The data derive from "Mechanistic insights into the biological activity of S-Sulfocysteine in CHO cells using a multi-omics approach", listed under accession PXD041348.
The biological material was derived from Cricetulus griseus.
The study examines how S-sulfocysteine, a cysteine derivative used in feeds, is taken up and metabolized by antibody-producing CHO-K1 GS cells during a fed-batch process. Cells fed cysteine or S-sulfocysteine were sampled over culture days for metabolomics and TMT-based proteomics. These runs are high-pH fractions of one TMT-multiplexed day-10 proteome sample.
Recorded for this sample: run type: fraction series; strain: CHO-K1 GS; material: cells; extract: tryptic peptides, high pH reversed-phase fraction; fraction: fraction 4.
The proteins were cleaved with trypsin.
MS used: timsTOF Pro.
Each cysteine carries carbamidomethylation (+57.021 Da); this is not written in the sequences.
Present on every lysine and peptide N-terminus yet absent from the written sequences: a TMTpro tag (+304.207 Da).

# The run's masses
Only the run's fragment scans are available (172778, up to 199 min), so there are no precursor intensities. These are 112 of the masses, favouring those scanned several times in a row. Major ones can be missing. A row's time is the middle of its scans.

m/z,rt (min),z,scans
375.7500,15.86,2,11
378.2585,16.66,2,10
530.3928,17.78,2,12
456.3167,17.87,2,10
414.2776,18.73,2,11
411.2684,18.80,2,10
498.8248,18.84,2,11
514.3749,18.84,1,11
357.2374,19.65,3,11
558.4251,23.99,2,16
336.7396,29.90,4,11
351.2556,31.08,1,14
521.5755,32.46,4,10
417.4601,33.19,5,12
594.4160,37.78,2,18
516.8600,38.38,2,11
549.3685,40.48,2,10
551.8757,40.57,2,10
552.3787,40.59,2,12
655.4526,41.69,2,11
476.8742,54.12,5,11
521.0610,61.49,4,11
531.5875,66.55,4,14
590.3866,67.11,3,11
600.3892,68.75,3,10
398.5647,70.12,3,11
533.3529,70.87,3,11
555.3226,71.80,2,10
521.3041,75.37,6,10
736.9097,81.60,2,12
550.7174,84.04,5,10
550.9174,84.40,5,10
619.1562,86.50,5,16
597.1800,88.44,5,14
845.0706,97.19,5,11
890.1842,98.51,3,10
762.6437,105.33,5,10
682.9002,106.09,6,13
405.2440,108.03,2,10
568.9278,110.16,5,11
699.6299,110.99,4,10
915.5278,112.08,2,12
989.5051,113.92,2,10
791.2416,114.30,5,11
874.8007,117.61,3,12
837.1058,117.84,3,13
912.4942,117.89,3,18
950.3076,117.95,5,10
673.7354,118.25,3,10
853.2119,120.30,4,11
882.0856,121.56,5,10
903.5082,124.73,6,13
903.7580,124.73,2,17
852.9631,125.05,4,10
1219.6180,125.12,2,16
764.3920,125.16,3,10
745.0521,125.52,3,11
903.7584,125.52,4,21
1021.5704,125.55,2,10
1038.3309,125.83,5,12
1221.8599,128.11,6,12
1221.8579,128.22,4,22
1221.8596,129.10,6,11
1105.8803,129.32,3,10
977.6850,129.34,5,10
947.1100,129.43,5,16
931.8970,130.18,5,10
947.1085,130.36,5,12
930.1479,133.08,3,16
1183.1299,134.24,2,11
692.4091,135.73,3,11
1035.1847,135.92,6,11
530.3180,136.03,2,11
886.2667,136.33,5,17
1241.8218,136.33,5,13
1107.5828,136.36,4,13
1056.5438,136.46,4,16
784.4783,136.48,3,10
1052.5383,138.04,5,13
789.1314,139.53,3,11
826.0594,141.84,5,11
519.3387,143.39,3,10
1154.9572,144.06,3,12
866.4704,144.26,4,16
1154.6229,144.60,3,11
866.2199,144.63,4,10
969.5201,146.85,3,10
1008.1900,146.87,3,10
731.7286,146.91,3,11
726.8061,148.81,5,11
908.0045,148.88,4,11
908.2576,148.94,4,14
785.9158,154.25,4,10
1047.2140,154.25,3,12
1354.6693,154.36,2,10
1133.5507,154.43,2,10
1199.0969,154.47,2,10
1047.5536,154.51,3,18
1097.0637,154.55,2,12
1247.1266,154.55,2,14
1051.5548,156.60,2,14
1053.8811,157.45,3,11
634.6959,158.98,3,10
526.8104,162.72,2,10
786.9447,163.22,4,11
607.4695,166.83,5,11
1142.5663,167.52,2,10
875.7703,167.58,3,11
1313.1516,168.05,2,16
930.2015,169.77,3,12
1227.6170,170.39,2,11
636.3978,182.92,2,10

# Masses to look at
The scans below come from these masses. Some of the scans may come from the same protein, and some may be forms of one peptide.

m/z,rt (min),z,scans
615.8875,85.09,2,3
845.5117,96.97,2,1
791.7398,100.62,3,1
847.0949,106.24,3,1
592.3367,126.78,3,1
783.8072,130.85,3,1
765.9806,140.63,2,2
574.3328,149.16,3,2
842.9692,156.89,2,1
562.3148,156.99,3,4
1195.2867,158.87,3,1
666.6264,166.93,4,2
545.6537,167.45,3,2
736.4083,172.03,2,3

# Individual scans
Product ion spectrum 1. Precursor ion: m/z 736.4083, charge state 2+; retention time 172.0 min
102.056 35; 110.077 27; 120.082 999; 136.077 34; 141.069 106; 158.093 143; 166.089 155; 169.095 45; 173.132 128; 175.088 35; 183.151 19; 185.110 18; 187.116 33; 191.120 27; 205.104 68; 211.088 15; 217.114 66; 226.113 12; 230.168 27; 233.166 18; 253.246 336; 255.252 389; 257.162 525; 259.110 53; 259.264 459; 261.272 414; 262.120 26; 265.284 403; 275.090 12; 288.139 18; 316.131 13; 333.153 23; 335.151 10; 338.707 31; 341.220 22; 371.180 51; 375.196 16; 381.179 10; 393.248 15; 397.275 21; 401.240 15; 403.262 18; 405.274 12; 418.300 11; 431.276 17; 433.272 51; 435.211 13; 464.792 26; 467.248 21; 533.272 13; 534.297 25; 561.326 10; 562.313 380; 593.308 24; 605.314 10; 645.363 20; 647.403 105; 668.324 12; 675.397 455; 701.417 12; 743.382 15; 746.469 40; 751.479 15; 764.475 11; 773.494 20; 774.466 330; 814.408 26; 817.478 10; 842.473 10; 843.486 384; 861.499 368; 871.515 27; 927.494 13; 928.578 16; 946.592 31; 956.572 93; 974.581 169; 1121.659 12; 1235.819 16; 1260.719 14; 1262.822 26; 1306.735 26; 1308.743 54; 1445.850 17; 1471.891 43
What each peak is:
166.089  y1 +F
433.272  b1 +Q
562.313  b2 +E
675.397  b3 +I
774.466  b4 +V
861.499  b5 +S
974.581  b6 +L
1121.659  b7 +F
1306.735  b9 +NA
333.153  y3-H2O
843.486  b5-H2O
956.572  b6-H2O
405.274  a1
647.403  a3
746.469  a4
946.592  a6
262.120  int FN
102.056  immonium E
120.082  immonium F
Candidate peptides:
- QEIVSLFNAF, probability 0.99
Protein: ERO1-like protein alpha (Ero1a, A0A8C2LW91)

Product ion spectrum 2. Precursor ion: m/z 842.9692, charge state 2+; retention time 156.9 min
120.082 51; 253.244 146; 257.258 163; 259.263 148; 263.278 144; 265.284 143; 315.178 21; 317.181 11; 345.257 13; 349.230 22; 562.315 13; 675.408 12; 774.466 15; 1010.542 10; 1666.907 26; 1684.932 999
Compared with scan 1, this peptide measures about 213.12 Da heavier. Shared peaks include scan 1's b2, b3 and b4.
What each peak is:
1010.542  y9
562.315  b2 +QE
675.408  b3 +I
774.466  b4 +V
1684.932  p
120.082  immonium F
Candidate peptides:
- QEIVSLFNAFGR, probability 0.90
Protein: ERO1-like protein alpha (Ero1a, A0A8C2LW91)

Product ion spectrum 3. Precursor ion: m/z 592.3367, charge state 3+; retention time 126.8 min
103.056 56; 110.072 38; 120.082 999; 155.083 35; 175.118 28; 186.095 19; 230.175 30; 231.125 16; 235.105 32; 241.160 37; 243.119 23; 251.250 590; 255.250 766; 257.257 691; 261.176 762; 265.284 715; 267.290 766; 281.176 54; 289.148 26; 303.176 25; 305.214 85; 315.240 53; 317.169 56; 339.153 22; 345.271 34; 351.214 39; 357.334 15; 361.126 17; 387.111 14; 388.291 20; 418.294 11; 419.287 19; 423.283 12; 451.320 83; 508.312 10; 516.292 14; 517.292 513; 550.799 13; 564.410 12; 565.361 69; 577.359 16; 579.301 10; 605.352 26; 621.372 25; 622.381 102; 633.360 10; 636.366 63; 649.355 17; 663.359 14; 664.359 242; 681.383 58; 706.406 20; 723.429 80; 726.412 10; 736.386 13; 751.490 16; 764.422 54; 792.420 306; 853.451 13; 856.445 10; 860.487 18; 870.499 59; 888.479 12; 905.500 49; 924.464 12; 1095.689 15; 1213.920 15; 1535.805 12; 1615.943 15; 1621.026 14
What each peak is:
451.320  y1 +K
565.361  y2 +N
622.381  y3 +G
723.429  y4 +T
870.499  y5 +F
517.292  b2 +PD
664.359  b3 +F
792.420  b4 +Q
905.500  b5 +L
605.352  y3-NH3
706.406  y4-NH3
888.479  b5-NH3
636.366  a3
764.422  a4
120.082  immonium F
305.214  tag ion
Candidate peptides:
- PDFQLFTGNK, probability 0.99
Protein: ERO1-like protein alpha (Ero1a, A0A8C2LW91)

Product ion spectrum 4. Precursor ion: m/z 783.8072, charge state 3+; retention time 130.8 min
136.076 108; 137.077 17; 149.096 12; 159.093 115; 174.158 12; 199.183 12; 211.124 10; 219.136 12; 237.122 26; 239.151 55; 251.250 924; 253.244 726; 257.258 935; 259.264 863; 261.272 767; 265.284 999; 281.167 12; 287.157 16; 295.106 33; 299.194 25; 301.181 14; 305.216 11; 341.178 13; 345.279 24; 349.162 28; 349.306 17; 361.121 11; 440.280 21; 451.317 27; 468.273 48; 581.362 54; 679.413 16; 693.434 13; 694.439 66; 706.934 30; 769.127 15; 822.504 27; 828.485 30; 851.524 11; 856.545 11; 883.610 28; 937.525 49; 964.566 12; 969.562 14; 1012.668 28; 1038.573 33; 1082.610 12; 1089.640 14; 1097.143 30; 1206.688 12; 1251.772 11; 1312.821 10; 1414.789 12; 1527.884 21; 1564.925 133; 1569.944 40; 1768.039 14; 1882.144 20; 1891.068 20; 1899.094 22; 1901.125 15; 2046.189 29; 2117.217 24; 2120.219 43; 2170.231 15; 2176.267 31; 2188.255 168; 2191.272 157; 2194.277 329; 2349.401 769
What each peak is:
451.317  y1 +K
883.610  y2 +K
1012.668  y3 +E
706.934  y6^2 +TWL
1527.884  y7 +D
828.485  y8^2 +Q
1882.144  y10 +LL
468.273  b1 +Y
581.362  b2 +L
694.439  b3 +L
822.504  b4 +Q
937.525  b5 +D
1038.573  b6 +T
1899.094  b10
440.280  a1
136.076  immonium Y
159.093  immonium W
Candidate peptides:
- YLLQDTWLEKK, probability 0.90
Protein: ERO1-like protein alpha (Ero1a, A0A8C2LW91)

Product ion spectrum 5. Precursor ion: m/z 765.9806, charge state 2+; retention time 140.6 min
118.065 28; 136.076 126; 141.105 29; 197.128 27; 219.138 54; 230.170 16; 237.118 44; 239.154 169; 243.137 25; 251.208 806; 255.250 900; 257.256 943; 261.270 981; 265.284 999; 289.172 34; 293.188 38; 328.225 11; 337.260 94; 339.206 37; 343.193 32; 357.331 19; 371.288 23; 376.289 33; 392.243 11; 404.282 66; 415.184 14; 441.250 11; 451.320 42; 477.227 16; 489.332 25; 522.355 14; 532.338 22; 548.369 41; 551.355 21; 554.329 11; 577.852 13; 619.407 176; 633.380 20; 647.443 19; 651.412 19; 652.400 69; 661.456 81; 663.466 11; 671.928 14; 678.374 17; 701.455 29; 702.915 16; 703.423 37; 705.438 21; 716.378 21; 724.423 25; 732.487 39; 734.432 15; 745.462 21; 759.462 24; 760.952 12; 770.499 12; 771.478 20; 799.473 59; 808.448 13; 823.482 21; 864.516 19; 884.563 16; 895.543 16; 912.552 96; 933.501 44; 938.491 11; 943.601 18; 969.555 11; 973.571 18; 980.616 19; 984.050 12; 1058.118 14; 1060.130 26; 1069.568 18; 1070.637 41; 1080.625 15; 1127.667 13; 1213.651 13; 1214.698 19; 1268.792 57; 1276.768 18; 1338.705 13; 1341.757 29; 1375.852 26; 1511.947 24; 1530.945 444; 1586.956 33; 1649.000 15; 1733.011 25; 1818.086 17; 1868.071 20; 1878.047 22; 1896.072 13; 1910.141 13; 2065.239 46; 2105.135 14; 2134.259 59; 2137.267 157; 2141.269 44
What each peak is:
451.320  y1 +K
522.355  y2 +A
619.407  y3 +P
732.487  y4 +L
980.616  y6 +TF
1127.667  y7 +F
404.282  b1 +V
551.355  b2 +F
652.400  b3 +T
799.473  b4 +F
912.552  b5 +L
1080.625  b7 +PA
376.289  a1
1530.945  p
Candidate peptides:
- VFTFLPAK, probability 0.90
Protein: F-box only protein 22 (Fbxo22, G3H0C8)

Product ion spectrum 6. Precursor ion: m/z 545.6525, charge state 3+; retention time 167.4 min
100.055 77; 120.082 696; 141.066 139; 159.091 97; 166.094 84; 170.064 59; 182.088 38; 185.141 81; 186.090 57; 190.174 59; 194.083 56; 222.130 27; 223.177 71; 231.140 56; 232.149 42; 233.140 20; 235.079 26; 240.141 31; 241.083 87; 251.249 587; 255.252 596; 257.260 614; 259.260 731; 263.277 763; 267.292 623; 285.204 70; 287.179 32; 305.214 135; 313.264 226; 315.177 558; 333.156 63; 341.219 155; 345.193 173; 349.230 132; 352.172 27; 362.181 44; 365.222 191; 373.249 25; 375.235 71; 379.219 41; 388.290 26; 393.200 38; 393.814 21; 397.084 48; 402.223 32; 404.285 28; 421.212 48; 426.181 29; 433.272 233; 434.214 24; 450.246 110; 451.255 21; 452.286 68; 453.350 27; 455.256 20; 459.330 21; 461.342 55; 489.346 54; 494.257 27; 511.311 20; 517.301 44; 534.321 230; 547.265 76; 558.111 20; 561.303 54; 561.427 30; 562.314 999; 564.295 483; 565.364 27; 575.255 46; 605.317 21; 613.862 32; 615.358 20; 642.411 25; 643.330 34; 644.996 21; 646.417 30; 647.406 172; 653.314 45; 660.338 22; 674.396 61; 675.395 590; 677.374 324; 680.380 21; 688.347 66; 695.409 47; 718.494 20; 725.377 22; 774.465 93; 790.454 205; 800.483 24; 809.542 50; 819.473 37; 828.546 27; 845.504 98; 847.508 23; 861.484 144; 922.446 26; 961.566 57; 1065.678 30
What each peak is:
450.246  y4
564.295  y5 +N
677.374  y6 +L
790.454  y7 +L
861.484  y8 +A
433.272  b1 +Q
562.314  b2 +E
675.395  b3 +I
774.465  b4 +V
845.504  b5 +A
362.181  y3-NH3
547.265  y5-NH3
660.338  y6-NH3
534.321  a2
647.406  a3
333.156  int NAF
341.219  int LLN
120.082  immonium F
305.214  tag ion
Candidate peptides:
- QEIVALLNAFGR, probability 0.99
Protein: a variant or close relative of ERO1-like protein alpha (Ero1a, A0A8C2LW91)

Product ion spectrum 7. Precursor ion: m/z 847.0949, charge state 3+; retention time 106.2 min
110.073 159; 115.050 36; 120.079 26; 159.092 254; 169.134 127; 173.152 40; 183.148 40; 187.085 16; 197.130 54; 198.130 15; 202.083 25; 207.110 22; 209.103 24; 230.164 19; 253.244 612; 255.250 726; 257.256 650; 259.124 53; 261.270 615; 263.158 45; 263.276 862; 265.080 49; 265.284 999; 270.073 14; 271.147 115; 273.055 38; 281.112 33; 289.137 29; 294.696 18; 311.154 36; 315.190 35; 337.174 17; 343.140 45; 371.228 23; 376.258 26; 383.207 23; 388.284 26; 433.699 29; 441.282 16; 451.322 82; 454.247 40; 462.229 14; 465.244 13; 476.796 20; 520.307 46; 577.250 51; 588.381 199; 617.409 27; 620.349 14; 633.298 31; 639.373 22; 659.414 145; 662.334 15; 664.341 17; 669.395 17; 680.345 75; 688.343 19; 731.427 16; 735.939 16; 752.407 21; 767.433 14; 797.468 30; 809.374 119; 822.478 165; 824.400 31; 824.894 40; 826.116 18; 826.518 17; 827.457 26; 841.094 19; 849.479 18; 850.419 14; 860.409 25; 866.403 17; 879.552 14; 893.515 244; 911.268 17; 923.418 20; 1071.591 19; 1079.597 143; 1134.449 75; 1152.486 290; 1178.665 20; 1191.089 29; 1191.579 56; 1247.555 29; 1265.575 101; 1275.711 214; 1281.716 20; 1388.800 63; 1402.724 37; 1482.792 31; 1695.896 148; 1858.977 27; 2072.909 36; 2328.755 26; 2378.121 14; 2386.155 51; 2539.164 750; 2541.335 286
What each peak is: no assignments
Candidate peptides: unassigned

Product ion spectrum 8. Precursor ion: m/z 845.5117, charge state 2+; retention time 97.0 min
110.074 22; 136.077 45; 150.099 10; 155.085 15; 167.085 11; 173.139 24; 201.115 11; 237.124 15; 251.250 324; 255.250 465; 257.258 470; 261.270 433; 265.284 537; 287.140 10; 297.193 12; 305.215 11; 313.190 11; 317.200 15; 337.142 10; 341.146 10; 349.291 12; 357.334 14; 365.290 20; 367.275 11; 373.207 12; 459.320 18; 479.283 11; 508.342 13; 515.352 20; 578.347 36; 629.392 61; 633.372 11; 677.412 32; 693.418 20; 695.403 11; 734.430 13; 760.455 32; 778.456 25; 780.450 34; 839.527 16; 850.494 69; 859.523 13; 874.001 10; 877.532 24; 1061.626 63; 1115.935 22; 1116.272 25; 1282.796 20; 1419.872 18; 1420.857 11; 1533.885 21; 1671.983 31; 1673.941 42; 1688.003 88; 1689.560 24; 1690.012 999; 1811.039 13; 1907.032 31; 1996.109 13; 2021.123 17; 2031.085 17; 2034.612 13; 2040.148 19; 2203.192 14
What each peak is:
508.342  y2 +GK
693.418  y4 +GQ
780.450  y5 +S
1061.626  y8 +PLA
515.352  b2 +PL
629.392  b3 +N
839.527  b5 +PL
1690.012  p
305.215  tag ion
Candidate peptides:
- PLNPLASGQGK, probability 0.75
- other, probability 0.25
Protein: ERO1-like protein alpha (Ero1a, A0A8C2LW91), if the peptide is right

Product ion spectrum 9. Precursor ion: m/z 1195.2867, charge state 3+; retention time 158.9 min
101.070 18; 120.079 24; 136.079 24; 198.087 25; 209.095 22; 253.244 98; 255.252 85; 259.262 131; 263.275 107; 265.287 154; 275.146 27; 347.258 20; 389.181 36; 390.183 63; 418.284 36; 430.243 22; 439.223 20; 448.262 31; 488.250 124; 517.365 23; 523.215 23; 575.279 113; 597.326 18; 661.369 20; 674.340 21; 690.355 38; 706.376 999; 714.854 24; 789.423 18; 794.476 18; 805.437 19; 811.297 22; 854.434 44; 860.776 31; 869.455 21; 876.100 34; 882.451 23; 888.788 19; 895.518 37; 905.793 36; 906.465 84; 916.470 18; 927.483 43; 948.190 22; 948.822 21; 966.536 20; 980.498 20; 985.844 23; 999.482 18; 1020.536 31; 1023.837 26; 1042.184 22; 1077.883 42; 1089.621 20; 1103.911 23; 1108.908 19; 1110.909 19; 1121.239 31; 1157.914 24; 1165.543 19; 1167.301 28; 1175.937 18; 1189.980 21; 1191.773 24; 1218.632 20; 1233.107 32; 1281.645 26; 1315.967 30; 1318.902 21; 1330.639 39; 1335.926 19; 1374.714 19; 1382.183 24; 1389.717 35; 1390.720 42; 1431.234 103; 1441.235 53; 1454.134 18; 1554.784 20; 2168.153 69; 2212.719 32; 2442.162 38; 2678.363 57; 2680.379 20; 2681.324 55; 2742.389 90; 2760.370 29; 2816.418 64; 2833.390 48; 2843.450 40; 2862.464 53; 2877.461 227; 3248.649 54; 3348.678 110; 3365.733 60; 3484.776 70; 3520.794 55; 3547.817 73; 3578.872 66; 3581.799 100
What each peak is: no assignments
Candidate peptides: unidentified

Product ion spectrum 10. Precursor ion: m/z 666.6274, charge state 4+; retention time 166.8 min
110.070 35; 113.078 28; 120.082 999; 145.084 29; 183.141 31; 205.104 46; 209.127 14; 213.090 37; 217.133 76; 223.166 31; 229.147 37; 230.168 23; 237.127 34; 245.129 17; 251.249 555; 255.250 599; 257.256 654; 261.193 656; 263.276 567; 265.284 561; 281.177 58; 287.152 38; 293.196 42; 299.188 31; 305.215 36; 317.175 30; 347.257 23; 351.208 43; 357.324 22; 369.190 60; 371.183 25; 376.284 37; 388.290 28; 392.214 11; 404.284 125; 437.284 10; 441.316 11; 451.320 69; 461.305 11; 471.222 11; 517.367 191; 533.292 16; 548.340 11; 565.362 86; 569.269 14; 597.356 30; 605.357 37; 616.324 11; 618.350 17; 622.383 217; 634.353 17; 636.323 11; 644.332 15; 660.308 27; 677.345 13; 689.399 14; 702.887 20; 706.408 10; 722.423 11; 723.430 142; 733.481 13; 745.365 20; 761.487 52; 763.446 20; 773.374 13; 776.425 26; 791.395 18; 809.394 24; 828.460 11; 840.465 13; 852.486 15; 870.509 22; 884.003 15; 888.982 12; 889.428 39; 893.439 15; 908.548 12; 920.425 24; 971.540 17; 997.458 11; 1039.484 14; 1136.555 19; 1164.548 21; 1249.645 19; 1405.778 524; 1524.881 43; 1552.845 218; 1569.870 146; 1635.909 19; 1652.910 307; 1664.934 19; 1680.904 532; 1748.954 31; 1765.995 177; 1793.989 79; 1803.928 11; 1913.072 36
Compared with scan 3, this peptide measures about 888.49 Da heavier. Recurring here: that scan's y1, y2, y3 and y4. Moved by the same mass: scan 3's b2 to 1405.778 (b9 here), b3 to 1552.845 (b10 here), b4 to 1680.904 (b11 here), b5 to 1793.989 (b12 here).
What each peak is:
451.320  y1 +K
565.362  y2 +N
622.383  y3 +G
723.430  y4 +T
404.284  b1 +V
517.367  b2 +L
761.487  b4 +PF
908.548  b5 +F
597.356  b7^2 +ER
1405.778  b9 +PD
1552.845  b10 +F
1680.904  b11 +Q
1793.989  b12 +L
548.340  y2-NH3
605.357  y3-NH3
706.408  y4-NH3
852.486  y5-H2O
888.982  b12-NH3^2
376.284  a1
1652.910  a11
1765.995  a12
369.190  int RPD
120.082  immonium F
305.215  tag ion
Candidate peptides:
- VLPFFERPDFQLFTGNK, probability 0.99
Protein: ERO1-like protein alpha (Ero1a, A0A8C2LW91)

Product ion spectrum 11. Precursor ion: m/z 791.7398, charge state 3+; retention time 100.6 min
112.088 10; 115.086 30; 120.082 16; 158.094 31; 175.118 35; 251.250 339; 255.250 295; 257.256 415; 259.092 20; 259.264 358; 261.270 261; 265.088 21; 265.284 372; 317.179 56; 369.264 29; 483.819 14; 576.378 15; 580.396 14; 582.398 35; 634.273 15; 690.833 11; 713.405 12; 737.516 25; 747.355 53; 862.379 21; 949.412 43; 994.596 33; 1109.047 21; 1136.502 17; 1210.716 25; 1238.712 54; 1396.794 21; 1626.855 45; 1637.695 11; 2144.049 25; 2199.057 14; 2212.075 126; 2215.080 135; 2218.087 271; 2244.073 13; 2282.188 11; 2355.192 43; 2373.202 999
What each peak is:
175.118  y1 +R
634.273  y5
747.355  y6 +I
862.379  y7 +D
949.412  y8 +S
737.516  b1 +K
369.264  b1^2
994.596  b3 +PC
1238.712  b5 +PF
1626.855  b8 +WSD
158.094  y1-NH3
1210.716  a5
2373.202  p
112.088  immonium R-NH3
120.082  immonium F
Candidate peptides:
- KPCPFWSDINQCGR, probability 0.90
Protein: ERO1-like protein alpha (Ero1a, A0A8C2LW91)

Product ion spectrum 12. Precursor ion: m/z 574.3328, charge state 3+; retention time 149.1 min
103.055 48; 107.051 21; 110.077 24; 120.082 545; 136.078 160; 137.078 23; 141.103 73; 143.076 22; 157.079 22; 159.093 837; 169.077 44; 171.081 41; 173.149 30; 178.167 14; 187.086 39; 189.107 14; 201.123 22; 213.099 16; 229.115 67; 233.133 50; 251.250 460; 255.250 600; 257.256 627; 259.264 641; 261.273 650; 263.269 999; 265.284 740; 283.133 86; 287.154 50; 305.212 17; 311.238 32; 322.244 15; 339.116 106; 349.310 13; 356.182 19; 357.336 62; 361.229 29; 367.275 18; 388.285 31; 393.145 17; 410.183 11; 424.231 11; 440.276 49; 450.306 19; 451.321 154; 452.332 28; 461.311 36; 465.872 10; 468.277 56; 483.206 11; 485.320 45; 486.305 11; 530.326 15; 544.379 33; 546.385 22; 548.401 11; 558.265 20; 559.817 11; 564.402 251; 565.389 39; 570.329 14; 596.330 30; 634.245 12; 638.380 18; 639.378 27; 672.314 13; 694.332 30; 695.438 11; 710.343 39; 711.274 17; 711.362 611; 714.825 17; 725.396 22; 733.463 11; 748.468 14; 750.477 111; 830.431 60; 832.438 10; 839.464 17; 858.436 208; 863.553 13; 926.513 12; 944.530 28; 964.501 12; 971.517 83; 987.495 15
What each peak is:
451.321  y1 +K
564.402  y2 +L
750.477  y3 +W
863.553  y4 +L
468.277  b1 +Y
596.330  b2 +Q
711.362  b3 +D
858.436  b4 +F
971.517  b5 +L
733.463  y3-NH3
694.332  b3-NH3
440.276  a1
830.431  a4
120.082  immonium F
136.078  immonium Y
159.093  immonium W
305.212  tag ion
Candidate peptides:
- YQDFLWLK, probability 0.99
Protein: Sorting nexin-7 (H671_1g2680, A0A061IJP7)

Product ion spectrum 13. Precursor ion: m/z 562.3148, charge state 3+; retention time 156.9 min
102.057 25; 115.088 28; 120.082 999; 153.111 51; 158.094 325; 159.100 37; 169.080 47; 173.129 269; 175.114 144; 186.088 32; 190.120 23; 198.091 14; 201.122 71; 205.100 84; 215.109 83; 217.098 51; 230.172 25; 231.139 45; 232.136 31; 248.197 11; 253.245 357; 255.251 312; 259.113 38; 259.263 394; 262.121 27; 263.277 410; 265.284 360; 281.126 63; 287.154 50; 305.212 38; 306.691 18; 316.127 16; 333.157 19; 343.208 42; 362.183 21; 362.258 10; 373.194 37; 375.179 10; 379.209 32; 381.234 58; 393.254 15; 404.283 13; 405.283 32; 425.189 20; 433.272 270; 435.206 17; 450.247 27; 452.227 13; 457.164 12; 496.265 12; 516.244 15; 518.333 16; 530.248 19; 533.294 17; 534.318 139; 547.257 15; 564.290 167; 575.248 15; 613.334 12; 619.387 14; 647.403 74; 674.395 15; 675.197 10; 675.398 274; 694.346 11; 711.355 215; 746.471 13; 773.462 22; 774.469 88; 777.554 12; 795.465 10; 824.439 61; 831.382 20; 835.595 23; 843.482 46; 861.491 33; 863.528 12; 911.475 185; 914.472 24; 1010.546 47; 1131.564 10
The same neutral mass as scan 2, at another charge and at about the same time. Recurring here: that scan's b3, b4 and y9.
What each peak is:
232.136  y2 +GR
379.209  y3 +F
450.247  y4 +A
564.290  y5 +N
711.355  y6 +F
824.439  y7 +L
911.475  y8 +S
1010.546  y9 +V
433.272  b1 +Q
675.398  b3 +EI
774.469  b4 +V
861.491  b5 +S
158.094  y1-NH3
362.183  y3-NH3
547.257  y5-NH3
843.482  b5-H2O
405.283  a1
534.318  a2
647.403  a3
746.471  a4
173.129  int SL-CO
186.088  int NA
201.122  int SL
333.157  int FNA
120.082  immonium F
305.212  tag ion
Candidate peptides:
- QEIVSLFNAFGR, probability 0.99
Protein: ERO1-like protein alpha (Ero1a, A0A8C2LW91)

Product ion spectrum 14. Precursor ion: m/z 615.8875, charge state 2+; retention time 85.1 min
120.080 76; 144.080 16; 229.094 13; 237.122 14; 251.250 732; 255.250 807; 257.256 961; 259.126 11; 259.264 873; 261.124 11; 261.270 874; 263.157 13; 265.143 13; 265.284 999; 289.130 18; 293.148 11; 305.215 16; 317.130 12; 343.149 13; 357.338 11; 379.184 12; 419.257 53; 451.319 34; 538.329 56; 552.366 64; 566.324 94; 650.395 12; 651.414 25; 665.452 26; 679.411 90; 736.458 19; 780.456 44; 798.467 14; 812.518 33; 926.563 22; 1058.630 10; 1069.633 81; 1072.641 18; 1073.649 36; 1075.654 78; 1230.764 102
What each peak is: no assignments
Candidate peptides: not identified

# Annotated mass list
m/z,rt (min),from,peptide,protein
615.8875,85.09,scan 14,no label,-
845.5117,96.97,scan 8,PLNPLASGQGK (uncertain),"Ero1a, if the peptide is right"
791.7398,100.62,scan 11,KPCPFWSDINQCGR,Ero1a
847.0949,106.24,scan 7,no label,-
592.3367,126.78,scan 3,PDFQLFTGNK,Ero1a
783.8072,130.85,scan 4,YLLQDTWLEKK,Ero1a
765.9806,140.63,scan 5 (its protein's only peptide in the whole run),VFTFLPAK,Fbxo22 (rests on one peptide)
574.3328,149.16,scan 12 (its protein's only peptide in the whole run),YQDFLWLK,Sorting nexin-7 (A0A061IJP7) (rests on one peptide)
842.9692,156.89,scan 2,QEIVSLFNAFGR,Ero1a
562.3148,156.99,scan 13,QEIVSLFNAFGR,Ero1a
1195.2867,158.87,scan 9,no label,-
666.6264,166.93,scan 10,VLPFFERPDFQLFTGNK,Ero1a
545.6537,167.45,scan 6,QEIVALLNAFGR,a variant or close relative of Ero1a
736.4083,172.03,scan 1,QEIVSLFNAF,Ero1a

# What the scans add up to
- Scans 1, 2, 3, 4, 6, 10, 11 and 13: 7 peptides of ERO1-like protein alpha (Ero1a, A0A8C2LW91) or of its close relatives. Scan 8 may belong here too.